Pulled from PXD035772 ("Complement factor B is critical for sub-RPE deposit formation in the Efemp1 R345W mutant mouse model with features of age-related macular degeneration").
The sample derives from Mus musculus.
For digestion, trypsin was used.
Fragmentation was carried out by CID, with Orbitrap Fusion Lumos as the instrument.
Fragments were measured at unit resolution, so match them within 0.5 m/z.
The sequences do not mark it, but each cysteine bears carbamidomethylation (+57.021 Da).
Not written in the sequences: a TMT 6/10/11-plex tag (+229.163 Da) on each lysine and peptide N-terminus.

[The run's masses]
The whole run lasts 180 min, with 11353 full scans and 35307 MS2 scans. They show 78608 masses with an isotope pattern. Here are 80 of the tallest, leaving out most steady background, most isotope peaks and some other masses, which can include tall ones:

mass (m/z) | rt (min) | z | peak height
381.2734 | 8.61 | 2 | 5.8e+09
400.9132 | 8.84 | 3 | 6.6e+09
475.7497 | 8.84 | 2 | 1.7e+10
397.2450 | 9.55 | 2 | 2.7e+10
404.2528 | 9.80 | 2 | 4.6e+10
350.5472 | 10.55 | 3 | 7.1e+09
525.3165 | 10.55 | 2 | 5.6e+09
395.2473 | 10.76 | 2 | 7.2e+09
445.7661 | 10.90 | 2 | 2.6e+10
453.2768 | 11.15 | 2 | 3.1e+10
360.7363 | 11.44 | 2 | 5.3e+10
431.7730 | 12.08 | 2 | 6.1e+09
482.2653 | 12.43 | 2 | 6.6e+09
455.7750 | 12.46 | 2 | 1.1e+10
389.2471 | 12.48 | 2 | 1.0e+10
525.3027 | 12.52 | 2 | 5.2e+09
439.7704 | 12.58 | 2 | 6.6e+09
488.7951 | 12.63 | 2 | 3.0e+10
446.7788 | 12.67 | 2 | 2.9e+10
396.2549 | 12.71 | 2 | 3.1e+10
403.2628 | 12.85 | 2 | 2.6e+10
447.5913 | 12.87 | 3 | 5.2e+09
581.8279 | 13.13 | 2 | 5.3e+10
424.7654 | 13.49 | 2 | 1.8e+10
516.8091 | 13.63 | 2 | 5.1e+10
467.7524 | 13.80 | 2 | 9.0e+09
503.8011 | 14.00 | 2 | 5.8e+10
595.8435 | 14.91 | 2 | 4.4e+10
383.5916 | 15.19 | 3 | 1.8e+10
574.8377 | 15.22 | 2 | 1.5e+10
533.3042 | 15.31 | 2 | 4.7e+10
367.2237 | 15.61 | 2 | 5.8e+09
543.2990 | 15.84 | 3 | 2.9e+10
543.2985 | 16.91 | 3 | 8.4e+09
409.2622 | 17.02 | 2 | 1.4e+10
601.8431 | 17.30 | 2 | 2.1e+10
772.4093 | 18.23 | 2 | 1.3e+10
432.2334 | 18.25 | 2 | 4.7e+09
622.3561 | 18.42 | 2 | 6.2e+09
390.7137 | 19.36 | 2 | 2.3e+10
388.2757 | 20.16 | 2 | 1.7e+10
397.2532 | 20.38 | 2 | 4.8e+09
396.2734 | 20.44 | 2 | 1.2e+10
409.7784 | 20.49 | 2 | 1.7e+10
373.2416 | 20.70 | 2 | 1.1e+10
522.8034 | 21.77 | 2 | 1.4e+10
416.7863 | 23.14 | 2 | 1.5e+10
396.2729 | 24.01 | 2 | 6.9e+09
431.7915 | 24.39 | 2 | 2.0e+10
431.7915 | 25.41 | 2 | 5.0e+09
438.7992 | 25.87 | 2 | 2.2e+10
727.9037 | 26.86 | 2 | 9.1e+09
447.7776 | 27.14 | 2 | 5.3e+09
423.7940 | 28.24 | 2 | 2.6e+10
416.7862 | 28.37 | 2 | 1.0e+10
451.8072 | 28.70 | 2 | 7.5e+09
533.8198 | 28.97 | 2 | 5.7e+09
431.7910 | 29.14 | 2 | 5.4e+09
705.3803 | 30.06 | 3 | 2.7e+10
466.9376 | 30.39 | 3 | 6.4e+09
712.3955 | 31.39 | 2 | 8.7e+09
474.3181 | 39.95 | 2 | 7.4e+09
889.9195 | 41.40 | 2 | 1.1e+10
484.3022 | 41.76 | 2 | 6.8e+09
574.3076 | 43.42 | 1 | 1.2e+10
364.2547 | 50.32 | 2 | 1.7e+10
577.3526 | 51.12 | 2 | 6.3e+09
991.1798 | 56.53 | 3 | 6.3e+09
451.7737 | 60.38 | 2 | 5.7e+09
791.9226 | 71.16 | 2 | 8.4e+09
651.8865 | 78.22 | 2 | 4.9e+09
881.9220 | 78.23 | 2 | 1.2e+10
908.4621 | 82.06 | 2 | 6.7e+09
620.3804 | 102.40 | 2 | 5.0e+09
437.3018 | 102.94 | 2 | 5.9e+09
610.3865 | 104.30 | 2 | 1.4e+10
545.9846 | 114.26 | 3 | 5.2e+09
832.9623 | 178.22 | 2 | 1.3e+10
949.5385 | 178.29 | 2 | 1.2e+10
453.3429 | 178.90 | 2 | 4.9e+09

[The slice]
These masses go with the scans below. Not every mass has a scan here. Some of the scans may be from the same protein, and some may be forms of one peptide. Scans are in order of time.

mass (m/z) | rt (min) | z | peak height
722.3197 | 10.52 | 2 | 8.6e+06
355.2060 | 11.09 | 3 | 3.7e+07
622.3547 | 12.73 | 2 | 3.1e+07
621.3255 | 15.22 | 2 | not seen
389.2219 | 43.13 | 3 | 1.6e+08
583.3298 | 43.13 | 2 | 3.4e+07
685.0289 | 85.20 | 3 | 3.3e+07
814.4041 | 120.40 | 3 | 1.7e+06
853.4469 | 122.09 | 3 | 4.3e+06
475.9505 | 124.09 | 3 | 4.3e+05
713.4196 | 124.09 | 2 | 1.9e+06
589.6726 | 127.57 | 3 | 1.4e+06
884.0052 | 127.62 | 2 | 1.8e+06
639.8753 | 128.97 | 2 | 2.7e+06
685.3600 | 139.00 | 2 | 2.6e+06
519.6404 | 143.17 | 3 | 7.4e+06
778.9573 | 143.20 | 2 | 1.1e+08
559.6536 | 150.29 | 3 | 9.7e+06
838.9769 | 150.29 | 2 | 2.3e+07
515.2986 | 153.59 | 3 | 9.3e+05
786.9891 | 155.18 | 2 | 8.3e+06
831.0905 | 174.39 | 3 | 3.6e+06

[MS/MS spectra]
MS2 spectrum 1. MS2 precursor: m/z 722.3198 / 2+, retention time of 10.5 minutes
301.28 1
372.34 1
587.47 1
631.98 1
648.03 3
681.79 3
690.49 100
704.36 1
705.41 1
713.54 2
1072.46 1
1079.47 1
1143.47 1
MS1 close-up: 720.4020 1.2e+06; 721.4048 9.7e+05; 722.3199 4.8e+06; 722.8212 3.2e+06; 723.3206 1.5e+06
Leading candidate: AASGACM[Oxidation]TCNR 0.90
Protein: Myeloid/lymphoid or mixed-lineage leukemia; translocated to, 6 (Mllt6, B1AR10)
Peak identities: [(301.28, "b1"), (587.47, "b5"), (372.34, "b2")]

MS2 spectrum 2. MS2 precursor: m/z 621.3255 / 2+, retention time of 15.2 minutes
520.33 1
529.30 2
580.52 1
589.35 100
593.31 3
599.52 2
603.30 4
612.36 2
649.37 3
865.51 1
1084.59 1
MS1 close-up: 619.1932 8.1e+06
Leading candidate: M[Oxidation]TDESGK 0.85; anything else 0.15
Protein: Polyadenylate-binding protein 1 (Pabpc1, P29341)
Peak identities: [(649.37, "y4"), (593.31, "b3"), (612.36, "precursor-H2O^2+"), (520.33, "y3")]

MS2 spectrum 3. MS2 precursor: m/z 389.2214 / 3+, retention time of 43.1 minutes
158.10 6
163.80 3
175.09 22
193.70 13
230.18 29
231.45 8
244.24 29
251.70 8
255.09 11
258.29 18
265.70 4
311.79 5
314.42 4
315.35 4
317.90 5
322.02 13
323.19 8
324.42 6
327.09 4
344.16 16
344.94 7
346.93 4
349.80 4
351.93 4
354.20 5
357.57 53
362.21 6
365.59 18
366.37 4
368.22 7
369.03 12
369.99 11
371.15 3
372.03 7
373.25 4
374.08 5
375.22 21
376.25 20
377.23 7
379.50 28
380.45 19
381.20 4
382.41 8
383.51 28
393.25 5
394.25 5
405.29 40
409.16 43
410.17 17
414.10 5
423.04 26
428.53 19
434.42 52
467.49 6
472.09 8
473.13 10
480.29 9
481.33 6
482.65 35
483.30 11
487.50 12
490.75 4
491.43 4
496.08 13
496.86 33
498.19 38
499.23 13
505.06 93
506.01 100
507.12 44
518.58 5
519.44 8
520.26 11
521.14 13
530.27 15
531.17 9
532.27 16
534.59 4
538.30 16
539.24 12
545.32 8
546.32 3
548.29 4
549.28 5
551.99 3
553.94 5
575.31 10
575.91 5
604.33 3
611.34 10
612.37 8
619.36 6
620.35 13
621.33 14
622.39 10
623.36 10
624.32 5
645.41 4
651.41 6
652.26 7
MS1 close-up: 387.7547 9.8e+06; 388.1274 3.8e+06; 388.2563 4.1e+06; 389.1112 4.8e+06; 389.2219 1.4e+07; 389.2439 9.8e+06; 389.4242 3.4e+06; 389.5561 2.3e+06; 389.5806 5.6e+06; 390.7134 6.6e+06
Leading candidate: RELESFR 0.95
Protein: Tectonin beta-propeller repeat-containing protein 1 (Tecpr1, Q80VP0)
Peak identities: [(409.16, "y3"), (379.50, "b4^2+"), (383.51, "precursor-H2O^3+"), (423.04, "b5^2+"), (175.09, "y1"), (258.29, "b2^2+"), (410.17, "y3 isotope"), (538.30, "y4"), (193.70, "b1^2+"), (322.02, "y2"), (651.41, "y5")]

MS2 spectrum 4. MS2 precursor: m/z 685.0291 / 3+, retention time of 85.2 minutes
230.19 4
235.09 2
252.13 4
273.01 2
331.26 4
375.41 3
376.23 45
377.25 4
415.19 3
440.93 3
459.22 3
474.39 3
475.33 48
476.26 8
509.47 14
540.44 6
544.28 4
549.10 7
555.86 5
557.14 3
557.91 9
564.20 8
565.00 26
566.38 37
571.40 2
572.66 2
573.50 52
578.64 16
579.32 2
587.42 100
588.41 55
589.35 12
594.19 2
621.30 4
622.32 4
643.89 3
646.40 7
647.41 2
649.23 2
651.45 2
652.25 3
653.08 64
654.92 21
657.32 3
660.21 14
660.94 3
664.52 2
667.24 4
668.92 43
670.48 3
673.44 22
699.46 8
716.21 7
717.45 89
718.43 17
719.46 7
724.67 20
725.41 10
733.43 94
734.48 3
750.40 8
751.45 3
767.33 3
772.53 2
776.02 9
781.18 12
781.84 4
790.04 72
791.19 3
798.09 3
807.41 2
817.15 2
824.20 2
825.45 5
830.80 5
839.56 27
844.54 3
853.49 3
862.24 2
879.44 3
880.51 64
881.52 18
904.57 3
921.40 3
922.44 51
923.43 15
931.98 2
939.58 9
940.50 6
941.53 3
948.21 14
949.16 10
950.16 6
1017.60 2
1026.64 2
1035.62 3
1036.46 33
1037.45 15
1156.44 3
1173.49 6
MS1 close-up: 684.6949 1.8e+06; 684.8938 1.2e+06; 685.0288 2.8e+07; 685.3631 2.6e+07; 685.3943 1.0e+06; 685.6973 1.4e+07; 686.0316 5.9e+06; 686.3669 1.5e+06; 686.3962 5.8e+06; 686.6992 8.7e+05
Leading candidate: TQYQGDNHYELVK 0.99
Protein: Predicted gene 5938 (Gm5938, A2AEN9)
Peak identities: [(587.42, "b8^2+"), (733.43, "b10^2+"), (717.45, "y4"), (790.04, "b11^2+"), (880.51, "y5"), (588.41, "y3"), (922.44, "b6"), (475.33, "y2"), (376.23, "y1"), (668.92, "b9^2+"), (566.38, "y7^2+"), (1036.46, "b7"), (839.56, "b12^2+"), (881.52, "y5 isotope"), (718.43, "y4 isotope"), (1037.45, "b7 isotope"), (923.43, "b6 isotope"), (509.47, "y6^2+"), (589.35, "y3 isotope"), (750.40, "b4"), (476.26, "y2 isotope"), (699.46, "y4-H2O"), (1173.49, "b8"), (377.25, "y1 isotope"), (331.26, "b1"), (459.22, "b2"), (751.45, "b4 isotope"), (807.41, "b5"), (571.40, "y3-NH3"), (1017.60, "y6")]

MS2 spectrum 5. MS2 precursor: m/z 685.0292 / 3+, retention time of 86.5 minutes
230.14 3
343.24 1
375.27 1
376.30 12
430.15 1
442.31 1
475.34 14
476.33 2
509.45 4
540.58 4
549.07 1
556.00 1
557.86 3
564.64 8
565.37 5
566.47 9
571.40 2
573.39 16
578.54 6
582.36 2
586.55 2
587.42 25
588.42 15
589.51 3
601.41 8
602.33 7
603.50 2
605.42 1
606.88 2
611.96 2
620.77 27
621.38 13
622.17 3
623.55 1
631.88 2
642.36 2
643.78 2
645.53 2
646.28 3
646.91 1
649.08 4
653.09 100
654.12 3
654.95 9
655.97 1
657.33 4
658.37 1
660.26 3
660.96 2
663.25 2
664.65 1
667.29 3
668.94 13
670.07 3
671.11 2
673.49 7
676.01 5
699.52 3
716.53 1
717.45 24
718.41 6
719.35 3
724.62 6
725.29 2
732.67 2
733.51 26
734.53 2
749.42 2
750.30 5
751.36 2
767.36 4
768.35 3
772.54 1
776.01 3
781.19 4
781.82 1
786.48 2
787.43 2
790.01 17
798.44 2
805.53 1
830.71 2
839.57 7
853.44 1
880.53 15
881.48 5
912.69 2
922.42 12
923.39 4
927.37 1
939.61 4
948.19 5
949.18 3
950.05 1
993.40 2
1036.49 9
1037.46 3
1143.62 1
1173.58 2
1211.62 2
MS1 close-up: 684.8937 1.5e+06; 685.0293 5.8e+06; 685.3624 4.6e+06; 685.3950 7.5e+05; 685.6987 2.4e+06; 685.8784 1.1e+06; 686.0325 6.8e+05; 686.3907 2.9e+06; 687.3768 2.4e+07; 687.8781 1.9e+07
The same precursor as scan 4. Recurring here: scan 4's b12^2+, y1, y2, y3, y4, y5, y6^2+ and y7^2+.
Leading candidate: TQYQGDNHYELVK 0.99
Protein: Predicted gene 5938 (Gm5938, A2AEN9)
Peak identities: [(733.51, "b10^2+"), (587.42, "b8^2+"), (717.45, "y4"), (790.01, "b11^2+"), (880.53, "y5"), (588.42, "y3"), (475.34, "y2"), (668.94, "b9^2+"), (376.30, "y1"), (922.42, "b6"), (566.47, "y7^2+"), (1036.49, "b7"), (839.57, "b12^2+"), (718.41, "y4 isotope"), (750.30, "b4"), (881.48, "y5 isotope"), (923.39, "b6 isotope"), (509.45, "y6^2+"), (1037.46, "b7 isotope"), (589.51, "y3 isotope"), (699.52, "y4-H2O"), (751.36, "b4 isotope"), (476.33, "y2 isotope"), (1173.58, "b8")]

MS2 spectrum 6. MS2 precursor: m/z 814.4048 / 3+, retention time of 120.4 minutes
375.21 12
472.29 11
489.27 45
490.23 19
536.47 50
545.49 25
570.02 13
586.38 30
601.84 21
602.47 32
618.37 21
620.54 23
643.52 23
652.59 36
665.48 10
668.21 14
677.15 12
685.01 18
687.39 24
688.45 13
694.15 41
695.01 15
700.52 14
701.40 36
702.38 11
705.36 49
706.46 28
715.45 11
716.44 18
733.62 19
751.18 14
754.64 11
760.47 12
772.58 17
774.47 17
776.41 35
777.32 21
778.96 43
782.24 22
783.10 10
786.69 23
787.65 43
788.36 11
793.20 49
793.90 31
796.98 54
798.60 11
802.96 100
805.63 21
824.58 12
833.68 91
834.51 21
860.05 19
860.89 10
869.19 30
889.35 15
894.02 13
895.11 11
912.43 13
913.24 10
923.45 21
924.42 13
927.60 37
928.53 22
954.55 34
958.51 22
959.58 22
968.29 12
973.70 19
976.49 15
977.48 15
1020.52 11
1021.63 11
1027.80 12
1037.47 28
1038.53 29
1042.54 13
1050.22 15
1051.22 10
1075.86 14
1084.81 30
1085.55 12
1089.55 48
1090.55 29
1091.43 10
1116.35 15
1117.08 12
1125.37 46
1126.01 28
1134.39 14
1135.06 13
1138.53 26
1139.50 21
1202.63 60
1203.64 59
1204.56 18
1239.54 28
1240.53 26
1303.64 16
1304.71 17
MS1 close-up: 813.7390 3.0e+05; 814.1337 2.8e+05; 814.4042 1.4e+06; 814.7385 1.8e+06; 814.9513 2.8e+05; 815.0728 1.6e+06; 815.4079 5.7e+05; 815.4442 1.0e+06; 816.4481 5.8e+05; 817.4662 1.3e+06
Leading candidate: ENITSDSLLTTNM[Oxidation]ASENTVR 0.99
Protein: WD repeat-containing protein 44 (Wdr44, Q6NVE8)
Peak identities: [(833.68, "b13^2+"), (1202.63, "b9"), (705.36, "y6"), (1089.55, "b8"), (489.27, "y4"), (694.15, "b11-H2O^2+"), (652.59, "b10^2+"), (776.41, "y7"), (1084.81, "b18^2+"), (586.38, "b3"), (1090.55, "b8 isotope"), (1037.47, "y9"), (706.46, "y6 isotope"), (1239.54, "y11"), (1138.53, "y10"), (1240.53, "y11 isotope"), (687.39, "b4"), (620.54, "y11^2+"), (958.51, "b7-H2O"), (777.32, "y7 isotope"), (1139.50, "y10 isotope"), (618.37, "y5"), (923.45, "y8"), (733.62, "y13^2+"), (490.23, "y4 isotope"), (774.47, "b5"), (1304.71, "b10 isotope"), (1303.64, "b10"), (976.49, "b7"), (889.35, "b6"), (912.43, "b15^2+"), (688.45, "b4 isotope"), (570.02, "y10^2+"), (924.42, "y8 isotope"), (375.21, "y3"), (472.29, "y4-NH3")]

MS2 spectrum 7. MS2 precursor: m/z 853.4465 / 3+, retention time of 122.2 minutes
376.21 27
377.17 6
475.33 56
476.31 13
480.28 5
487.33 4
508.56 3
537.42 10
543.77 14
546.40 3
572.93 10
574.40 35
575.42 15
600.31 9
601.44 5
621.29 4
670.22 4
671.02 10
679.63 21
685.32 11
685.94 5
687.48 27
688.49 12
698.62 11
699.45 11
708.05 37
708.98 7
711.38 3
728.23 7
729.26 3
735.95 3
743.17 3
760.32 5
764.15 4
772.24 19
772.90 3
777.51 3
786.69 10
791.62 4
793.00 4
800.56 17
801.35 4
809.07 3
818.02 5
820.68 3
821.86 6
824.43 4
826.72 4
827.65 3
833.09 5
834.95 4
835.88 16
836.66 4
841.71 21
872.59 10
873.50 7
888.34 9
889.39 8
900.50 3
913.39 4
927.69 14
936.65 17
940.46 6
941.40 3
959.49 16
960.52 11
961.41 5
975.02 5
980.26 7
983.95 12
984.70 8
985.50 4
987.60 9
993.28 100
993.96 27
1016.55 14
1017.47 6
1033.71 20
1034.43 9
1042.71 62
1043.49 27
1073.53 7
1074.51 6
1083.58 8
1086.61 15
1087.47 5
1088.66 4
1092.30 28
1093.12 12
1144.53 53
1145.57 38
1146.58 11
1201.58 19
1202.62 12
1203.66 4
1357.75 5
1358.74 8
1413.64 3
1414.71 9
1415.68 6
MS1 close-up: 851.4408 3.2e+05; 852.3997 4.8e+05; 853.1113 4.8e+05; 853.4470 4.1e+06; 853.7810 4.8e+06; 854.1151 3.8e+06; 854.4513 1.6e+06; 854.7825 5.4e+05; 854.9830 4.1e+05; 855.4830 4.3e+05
Leading candidate: QELCQAGGAGPDGTDGQLVVK 0.99
Protein: Retinol dehydrogenase 14 (Rdh14, Q9ERI6)
Peak identities: [(993.28, "b18^2+"), (1042.71, "b19^2+"), (475.33, "y2"), (1144.53, "b9"), (708.05, "y12^2+"), (574.40, "y3"), (1092.30, "b20^2+ or y20-H2O^2+"), (376.21, "y1"), (687.48, "y4"), (679.63, "y11^2+"), (1033.71, "b19-H2O^2+"), (1201.58, "b10"), (772.24, "y14^2+"), (800.56, "y15^2+"), (936.65, "b17^2+"), (959.49, "b6"), (835.88, "y16^2+"), (575.42, "y3 isotope"), (1016.55, "b7"), (476.31, "y2 isotope"), (983.95, "b18-H2O^2+"), (1202.62, "b10 isotope"), (688.49, "y4 isotope"), (960.52, "b6 isotope"), (786.69, "b14^2+"), (537.42, "b8^2+"), (872.59, "y6"), (600.31, "b3"), (888.34, "b5"), (1414.71, "y12"), (987.60, "y7"), (1073.53, "b8"), (873.50, "y6 isotope"), (1017.47, "b7 isotope"), (1074.51, "b8 isotope"), (1415.68, "y12 isotope"), (377.17, "y1 isotope"), (1357.75, "y11"), (760.32, "b4"), (487.33, "b2"), (735.95, "b13^2+"), (1413.64, "b12")]

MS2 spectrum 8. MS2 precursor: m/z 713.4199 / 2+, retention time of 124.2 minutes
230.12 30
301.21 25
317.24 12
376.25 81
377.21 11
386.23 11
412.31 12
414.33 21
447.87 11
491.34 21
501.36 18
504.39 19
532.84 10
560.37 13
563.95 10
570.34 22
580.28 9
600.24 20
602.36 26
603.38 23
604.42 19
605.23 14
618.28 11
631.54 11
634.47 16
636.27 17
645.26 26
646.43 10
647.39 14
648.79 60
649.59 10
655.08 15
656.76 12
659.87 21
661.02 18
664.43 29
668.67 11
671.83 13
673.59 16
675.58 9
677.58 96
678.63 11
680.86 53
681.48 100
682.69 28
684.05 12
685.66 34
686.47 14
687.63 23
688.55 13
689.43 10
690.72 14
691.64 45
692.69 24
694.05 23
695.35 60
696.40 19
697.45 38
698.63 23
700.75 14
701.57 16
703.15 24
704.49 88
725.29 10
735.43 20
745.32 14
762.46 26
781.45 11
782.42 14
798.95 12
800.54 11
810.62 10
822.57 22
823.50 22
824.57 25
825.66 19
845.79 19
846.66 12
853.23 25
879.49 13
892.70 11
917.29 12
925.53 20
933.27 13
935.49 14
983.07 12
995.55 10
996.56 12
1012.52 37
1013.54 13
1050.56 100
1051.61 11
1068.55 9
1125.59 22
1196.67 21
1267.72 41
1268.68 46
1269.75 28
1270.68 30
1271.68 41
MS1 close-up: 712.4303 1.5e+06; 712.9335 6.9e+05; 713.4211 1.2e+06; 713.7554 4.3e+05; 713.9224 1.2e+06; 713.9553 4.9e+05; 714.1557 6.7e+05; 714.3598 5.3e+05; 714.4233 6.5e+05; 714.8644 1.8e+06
Leading candidate: ALSYASLDK 0.99
Protein: Rapamycin-insensitive companion of mTOR (Rictor, Q6QI06)
Peak identities: [(1050.56, "b8"), (704.49, "precursor-H2O^2+"), (376.25, "y1"), (1012.52, "y7"), (664.43, "b4"), (762.46, "y5"), (301.21, "b1"), (1125.59, "y8"), (491.34, "y2"), (414.33, "b2"), (925.53, "y6"), (735.43, "b5"), (604.42, "y3"), (501.36, "b3"), (935.49, "b7"), (1013.54, "y7 isotope"), (386.23, "a2"), (1051.61, "b8 isotope"), (377.21, "y1 isotope"), (995.55, "y7-NH3")]

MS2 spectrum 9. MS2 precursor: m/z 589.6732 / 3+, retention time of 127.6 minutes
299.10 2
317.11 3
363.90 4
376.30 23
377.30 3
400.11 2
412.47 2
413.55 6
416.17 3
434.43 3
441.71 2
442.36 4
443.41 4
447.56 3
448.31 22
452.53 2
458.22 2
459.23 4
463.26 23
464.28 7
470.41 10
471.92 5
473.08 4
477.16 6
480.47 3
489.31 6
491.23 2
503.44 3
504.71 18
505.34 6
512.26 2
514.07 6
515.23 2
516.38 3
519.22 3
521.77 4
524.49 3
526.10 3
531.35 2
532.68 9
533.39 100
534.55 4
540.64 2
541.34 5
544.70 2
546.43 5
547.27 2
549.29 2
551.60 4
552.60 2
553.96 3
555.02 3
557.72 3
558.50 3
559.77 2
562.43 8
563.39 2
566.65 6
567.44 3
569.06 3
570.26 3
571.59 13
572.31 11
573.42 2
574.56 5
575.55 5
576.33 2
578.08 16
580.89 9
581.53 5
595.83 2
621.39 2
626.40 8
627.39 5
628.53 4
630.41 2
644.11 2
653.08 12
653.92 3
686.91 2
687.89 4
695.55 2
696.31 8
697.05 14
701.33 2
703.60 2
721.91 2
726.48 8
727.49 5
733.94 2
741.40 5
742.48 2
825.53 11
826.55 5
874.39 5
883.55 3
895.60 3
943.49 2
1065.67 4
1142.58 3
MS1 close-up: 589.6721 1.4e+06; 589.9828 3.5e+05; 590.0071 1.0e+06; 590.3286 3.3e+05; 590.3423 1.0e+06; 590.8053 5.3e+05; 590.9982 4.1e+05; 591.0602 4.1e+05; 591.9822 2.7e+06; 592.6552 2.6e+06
Leading candidate: VQIGVVGGSDYSK 0.90
Protein: Phosphomannomutase 1 (Pmm1, O35621)
Peak identities: [(376.30, "y1"), (463.26, "y2"), (504.71, "b9-H2O^2+"), (571.59, "b10^2+"), (653.08, "b11^2+"), (825.53, "b6"), (470.41, "b8^2+"), (726.48, "b5"), (626.40, "y3"), (464.28, "y2 isotope"), (826.55, "b6 isotope"), (741.40, "y4"), (377.30, "y1 isotope"), (742.48, "y4 isotope")]

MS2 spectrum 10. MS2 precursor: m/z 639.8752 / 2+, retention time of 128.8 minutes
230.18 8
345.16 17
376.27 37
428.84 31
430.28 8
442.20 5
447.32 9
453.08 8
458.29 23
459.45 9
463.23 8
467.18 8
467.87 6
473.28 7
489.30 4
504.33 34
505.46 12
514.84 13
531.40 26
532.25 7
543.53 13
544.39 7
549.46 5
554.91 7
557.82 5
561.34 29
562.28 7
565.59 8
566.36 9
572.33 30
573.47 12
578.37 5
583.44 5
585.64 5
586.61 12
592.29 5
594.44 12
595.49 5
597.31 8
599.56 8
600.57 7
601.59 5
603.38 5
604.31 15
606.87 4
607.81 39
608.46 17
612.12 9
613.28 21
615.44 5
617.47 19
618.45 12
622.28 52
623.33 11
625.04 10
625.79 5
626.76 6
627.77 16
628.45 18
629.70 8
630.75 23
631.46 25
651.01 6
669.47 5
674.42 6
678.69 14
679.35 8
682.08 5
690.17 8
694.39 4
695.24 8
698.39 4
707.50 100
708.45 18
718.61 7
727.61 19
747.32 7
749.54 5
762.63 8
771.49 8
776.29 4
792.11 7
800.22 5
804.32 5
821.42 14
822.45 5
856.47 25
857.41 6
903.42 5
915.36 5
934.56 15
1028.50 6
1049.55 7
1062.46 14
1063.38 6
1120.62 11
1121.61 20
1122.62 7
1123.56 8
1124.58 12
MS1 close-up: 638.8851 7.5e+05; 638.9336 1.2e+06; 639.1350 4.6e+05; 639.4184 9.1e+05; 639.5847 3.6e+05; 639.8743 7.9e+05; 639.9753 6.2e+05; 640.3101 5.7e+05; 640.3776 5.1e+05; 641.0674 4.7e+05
Leading candidate: DINPFSK 0.95
Protein: Nuclear receptor coactivator 7 (Ncoa7, Q6DFV7)
Peak identities: [(707.50, "y4"), (376.27, "y1"), (572.33, "b3"), (630.75, "precursor-H2O^2+"), (458.29, "b2"), (708.45, "y4 isotope"), (345.16, "b1"), (934.56, "y6"), (821.42, "y5"), (573.47, "b3 isotope"), (459.45, "b2 isotope"), (430.28, "a2"), (463.23, "y2"), (822.45, "y5 isotope"), (592.29, "y3-H2O"), (669.47, "b4"), (903.42, "b6")]

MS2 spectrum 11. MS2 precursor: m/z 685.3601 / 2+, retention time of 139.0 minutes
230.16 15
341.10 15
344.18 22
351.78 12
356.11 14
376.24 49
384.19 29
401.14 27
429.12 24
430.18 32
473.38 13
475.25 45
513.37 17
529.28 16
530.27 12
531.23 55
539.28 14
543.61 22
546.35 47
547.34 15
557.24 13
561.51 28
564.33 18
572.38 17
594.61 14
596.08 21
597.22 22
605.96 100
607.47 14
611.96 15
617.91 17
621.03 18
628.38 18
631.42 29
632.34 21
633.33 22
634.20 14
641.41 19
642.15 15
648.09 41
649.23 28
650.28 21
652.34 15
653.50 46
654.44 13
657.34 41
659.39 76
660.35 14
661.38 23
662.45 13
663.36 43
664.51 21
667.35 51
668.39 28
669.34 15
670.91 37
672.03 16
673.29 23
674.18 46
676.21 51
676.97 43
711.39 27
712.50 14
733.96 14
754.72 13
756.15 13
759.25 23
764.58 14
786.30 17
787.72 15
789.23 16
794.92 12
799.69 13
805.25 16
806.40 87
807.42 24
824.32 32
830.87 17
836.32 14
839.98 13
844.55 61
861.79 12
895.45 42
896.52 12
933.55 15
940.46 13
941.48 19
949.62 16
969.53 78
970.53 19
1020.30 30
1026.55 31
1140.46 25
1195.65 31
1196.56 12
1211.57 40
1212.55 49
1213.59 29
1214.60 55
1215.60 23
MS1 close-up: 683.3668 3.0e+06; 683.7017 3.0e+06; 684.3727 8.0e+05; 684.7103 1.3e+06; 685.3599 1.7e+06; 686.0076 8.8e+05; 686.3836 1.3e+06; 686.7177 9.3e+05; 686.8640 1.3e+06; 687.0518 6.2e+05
Leading candidate: NMALFYPER 0.99
Protein: Bifunctional epoxide hydrolase 2 (Ephx2, P34914)
Peak identities: [(806.40, "b5"), (969.53, "b6"), (659.39, "b4"), (676.21, "precursor-H2O^2+"), (546.35, "b3"), (475.25, "b2"), (895.45, "y7"), (824.32, "y6"), (1026.55, "y8"), (1195.65, "b8"), (384.19, "y3-NH3"), (711.39, "y5"), (401.14, "y3"), (344.18, "b1"), (641.41, "b4-H2O"), (970.53, "b6 isotope"), (564.33, "y4"), (529.28, "b3-NH3"), (547.34, "b3 isotope"), (660.35, "b4 isotope"), (712.50, "y5 isotope"), (1196.56, "b8 isotope"), (896.52, "y7 isotope")]

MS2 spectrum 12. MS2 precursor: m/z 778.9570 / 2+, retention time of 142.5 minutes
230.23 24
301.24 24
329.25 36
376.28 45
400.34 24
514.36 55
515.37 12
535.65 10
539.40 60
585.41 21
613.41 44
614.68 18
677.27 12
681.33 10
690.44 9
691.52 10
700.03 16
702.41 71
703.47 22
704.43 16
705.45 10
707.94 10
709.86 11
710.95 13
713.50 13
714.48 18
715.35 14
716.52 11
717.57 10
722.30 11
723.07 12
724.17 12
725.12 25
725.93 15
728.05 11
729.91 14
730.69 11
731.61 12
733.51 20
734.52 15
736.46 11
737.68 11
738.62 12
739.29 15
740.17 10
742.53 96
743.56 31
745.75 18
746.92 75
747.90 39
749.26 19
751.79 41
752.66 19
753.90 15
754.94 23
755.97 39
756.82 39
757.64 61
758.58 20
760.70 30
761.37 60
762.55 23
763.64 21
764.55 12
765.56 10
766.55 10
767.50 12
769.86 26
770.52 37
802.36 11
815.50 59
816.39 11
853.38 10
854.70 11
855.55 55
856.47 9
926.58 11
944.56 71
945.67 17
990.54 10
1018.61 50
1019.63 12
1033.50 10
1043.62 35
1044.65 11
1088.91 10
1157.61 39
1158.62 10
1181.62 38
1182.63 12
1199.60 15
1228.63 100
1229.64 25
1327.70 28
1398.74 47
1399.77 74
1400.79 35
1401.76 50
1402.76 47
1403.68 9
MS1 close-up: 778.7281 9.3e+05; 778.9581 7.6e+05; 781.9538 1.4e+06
Leading candidate: VANVELYYK 0.99
Protein: Clathrin heavy chain 1 (Cltc, Q68FD5)
Peak identities: [(1228.63, "y8"), (742.53, "b5"), (702.41, "y3"), (944.56, "y5"), (539.40, "y2"), (815.50, "y4"), (855.55, "b6"), (514.36, "b3"), (1018.61, "b7"), (376.28, "y1"), (613.41, "b4"), (1157.61, "y7"), (1181.62, "b8"), (329.25, "b1"), (1043.62, "y6"), (743.56, "b5 isotope"), (769.86, "precursor-H2O^2+"), (1229.64, "y8 isotope"), (400.34, "b2"), (301.24, "a1"), (703.47, "y3 isotope"), (714.48, "a5"), (945.67, "y5 isotope"), (1019.63, "b7 isotope"), (515.37, "b3 isotope"), (1182.63, "b8 isotope"), (926.58, "y5-H2O"), (816.39, "y4 isotope"), (1044.65, "y6 isotope"), (1158.62, "y7 isotope"), (856.47, "b6 isotope")]

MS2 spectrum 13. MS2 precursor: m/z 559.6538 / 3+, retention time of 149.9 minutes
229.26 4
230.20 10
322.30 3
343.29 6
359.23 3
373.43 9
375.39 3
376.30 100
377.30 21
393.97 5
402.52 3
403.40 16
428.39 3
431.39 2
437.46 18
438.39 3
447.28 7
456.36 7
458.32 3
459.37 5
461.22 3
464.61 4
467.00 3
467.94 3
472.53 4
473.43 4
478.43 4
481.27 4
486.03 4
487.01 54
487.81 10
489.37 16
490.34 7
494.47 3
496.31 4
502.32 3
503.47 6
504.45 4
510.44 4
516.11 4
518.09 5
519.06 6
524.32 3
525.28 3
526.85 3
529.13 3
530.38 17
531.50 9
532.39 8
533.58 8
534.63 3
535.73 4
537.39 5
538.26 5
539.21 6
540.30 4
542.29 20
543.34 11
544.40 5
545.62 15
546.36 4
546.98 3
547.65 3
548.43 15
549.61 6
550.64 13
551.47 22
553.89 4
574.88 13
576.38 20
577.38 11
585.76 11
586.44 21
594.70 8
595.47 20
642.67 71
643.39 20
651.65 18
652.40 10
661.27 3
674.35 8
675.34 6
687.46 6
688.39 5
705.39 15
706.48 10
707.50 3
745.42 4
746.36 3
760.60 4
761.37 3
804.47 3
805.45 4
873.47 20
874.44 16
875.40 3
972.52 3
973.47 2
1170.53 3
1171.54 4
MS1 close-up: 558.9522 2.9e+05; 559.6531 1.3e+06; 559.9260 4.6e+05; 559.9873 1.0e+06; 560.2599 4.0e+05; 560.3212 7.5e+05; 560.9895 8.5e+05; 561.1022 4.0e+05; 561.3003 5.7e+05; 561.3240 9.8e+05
Leading candidate: SDLEAQVESLK 0.99
Protein: Keratin, type I cuticular Ha1 (Krt31, Q61765) (or a close relative)
Peak identities: [(376.30, "y1"), (642.67, "b10-H2O^2+"), (487.01, "b7^2+"), (551.47, "b8^2+"), (377.30, "y1 isotope"), (873.47, "b6"), (542.29, "b8-H2O^2+"), (576.38, "y3"), (437.46, "b6^2+"), (651.65, "b10^2+"), (489.37, "y2"), (705.39, "y4"), (585.76, "b9-H2O^2+"), (373.43, "b5^2+"), (674.35, "b4"), (687.46, "y4-H2O"), (745.42, "b5"), (502.32, "y7^2+"), (804.47, "y5"), (972.52, "b7"), (359.23, "y1-NH3")]

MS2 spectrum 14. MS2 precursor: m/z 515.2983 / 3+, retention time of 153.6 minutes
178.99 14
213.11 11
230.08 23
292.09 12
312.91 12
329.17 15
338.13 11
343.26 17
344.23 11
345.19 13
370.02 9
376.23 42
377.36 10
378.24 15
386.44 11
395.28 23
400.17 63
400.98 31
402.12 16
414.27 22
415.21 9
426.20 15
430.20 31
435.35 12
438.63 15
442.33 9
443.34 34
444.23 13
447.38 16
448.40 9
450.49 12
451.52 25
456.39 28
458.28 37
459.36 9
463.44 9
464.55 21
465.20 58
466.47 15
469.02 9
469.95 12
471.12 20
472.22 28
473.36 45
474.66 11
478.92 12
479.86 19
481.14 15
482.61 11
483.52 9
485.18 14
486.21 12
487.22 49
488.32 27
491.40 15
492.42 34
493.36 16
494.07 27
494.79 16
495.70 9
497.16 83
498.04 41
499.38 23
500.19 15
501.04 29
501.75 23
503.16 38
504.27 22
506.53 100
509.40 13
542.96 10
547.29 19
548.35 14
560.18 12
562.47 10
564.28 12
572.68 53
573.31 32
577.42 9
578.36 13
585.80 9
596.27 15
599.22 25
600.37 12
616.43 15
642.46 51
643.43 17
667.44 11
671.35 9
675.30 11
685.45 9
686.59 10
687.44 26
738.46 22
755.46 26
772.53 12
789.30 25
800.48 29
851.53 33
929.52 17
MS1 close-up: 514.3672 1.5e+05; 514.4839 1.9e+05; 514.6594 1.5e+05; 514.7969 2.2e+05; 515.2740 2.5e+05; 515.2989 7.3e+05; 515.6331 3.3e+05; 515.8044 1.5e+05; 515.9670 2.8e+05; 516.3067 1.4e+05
Leading candidate: LLSVLNQM[Oxidation]PQR 0.99
Protein: Neurobeachin (Nbea, Q9EPN1)
Peak identities: [(400.17, "y3"), (572.68, "b8^2+"), (642.46, "b4"), (456.39, "b2"), (755.46, "b5"), (789.30, "y6"), (395.28, "y6^2+"), (499.38, "b7^2+"), (547.29, "y4"), (343.26, "b1"), (643.43, "b4 isotope"), (378.24, "b5^2+"), (435.35, "b6^2+"), (675.30, "y5"), (338.13, "y5^2+"), (685.45, "b10^2+")]

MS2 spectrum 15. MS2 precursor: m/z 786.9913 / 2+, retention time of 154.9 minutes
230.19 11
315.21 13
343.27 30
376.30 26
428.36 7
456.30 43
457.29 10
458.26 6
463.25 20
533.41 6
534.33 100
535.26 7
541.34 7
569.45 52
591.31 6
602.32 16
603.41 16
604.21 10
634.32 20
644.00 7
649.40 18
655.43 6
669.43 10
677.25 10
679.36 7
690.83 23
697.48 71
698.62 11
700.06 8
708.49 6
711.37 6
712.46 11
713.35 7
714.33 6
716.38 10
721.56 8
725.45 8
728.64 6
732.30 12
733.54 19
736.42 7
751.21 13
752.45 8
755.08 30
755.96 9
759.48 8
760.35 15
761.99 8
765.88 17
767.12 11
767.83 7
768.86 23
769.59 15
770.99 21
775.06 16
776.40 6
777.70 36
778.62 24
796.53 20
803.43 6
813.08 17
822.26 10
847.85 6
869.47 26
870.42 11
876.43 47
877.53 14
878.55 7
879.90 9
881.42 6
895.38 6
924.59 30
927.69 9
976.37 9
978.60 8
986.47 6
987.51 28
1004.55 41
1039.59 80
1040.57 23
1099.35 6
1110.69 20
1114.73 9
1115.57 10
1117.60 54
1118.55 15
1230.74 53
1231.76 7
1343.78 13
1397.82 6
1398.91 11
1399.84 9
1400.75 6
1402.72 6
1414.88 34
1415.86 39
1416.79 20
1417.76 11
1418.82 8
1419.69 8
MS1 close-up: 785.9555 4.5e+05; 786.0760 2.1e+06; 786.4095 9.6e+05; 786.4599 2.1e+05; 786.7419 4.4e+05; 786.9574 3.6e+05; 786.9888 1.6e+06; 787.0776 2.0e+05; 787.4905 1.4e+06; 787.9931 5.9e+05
Leading candidate: no reliable match

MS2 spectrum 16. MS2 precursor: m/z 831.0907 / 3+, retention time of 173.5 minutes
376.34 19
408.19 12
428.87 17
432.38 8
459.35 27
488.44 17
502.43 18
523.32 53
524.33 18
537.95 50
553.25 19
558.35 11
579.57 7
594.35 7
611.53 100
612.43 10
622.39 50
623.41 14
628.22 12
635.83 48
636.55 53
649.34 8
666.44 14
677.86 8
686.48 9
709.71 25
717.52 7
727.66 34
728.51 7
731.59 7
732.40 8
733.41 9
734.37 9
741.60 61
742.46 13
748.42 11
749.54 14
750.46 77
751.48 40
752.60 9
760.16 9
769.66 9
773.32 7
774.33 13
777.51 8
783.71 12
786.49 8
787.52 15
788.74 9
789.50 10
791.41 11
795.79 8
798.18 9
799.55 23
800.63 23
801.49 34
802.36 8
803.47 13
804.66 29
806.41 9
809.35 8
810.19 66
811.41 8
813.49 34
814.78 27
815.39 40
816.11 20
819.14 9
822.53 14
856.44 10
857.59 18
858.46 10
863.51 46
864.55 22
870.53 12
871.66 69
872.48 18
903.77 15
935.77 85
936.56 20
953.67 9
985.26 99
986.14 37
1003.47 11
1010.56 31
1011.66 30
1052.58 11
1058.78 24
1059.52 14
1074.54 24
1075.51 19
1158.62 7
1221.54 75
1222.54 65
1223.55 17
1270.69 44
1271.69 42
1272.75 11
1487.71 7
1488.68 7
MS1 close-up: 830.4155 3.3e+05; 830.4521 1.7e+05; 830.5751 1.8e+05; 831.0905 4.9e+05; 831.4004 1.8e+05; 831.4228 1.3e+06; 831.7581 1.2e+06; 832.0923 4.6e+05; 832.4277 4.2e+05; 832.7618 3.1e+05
Leading candidate: HNIMDFAM[Dioxidation]PYFIQVM[Oxidation]K 0.50; HNIM[Dioxidation]DFAMPYFIQVM[Oxidation]K 0.40; anything else 0.10
Too few site-determining ions to place the modification firmly.
Protein: Clathrin heavy chain 1 (Cltc, Q68FD5)
Peak identities (top candidate): [(611.53, "b8^2+"), (985.26, "b14^2+"), (935.77, "b13^2+"), (750.46, "y4"), (1221.54, "b8"), (871.66, "b12^2+"), (1222.54, "b8 isotope"), (741.60, "b10^2+"), (523.32, "y2"), (622.39, "y3"), (635.83, "y8^2+"), (863.51, "y5"), (1270.69, "y8"), (1271.69, "y8 isotope"), (751.48, "y4 isotope"), (1010.56, "y6"), (814.78, "b11^2+"), (1058.78, "b15^2+"), (864.55, "y5 isotope"), (376.34, "y1"), (524.33, "y2 isotope"), (623.41, "y3 isotope"), (733.41, "y4-NH3"), (732.40, "y4-H2O or b10-H2O^2+"), (432.38, "y5^2+"), (1488.68, "y10-NH3 isotope"), (1487.71, "y10-NH3"), (594.35, "b3"), (717.52, "y9^2+")]

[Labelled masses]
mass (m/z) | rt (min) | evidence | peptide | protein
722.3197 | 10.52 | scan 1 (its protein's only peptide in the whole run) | AASGACM[Oxidation]TCNR | Mllt6 (rests on one peptide)
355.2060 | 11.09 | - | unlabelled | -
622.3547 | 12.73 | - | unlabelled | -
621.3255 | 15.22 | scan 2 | M[Oxidation]TDESGK | Pabpc1
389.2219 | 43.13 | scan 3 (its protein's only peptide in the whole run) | RELESFR | Tecpr1 (rests on one peptide)
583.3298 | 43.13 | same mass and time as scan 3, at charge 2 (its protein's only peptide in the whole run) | RELESFR | Tecpr1 (rests on one peptide)
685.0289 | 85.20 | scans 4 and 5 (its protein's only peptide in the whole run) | TQYQGDNHYELVK | Predicted gene 5938 (A2AEN9) (rests on one peptide)
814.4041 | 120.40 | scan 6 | ENITSDSLLTTNM[Oxidation]ASENTVR | Wdr44
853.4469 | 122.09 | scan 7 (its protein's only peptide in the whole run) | QELCQAGGAGPDGTDGQLVVK | Rdh14 (rests on one peptide)
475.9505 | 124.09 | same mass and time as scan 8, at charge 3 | ALSYASLDK | Rictor
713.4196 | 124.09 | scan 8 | ALSYASLDK | Rictor
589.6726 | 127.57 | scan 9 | VQIGVVGGSDYSK | Pmm1
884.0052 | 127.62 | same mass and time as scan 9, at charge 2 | VQIGVVGGSDYSK | Pmm1
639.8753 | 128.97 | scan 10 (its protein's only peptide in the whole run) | DINPFSK | Ncoa7 (rests on one peptide)
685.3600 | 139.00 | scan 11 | NMALFYPER | Ephx2
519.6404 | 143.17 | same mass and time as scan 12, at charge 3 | VANVELYYK | Cltc
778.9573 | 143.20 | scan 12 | VANVELYYK | Cltc
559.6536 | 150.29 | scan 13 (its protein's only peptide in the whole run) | SDLEAQVESLK | Krt31 (or a close relative) (rests on one peptide)
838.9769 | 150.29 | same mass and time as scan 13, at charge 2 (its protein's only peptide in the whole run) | SDLEAQVESLK | Krt31 (or a close relative) (rests on one peptide)
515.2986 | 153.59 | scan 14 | LLSVLNQM[Oxidation]PQR | Nbea
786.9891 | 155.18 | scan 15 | unlabelled | -
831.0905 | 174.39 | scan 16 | HNIMDFAM[Dioxidation]PYFIQVM[Oxidation]K (site uncertain) | Cltc

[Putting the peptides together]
- Scans 12 and 16: 2 peptides of Clathrin heavy chain 1 (Cltc, Q68FD5). These scans cover residues 1398-1406 and 1589-1604 of its 1675 residues.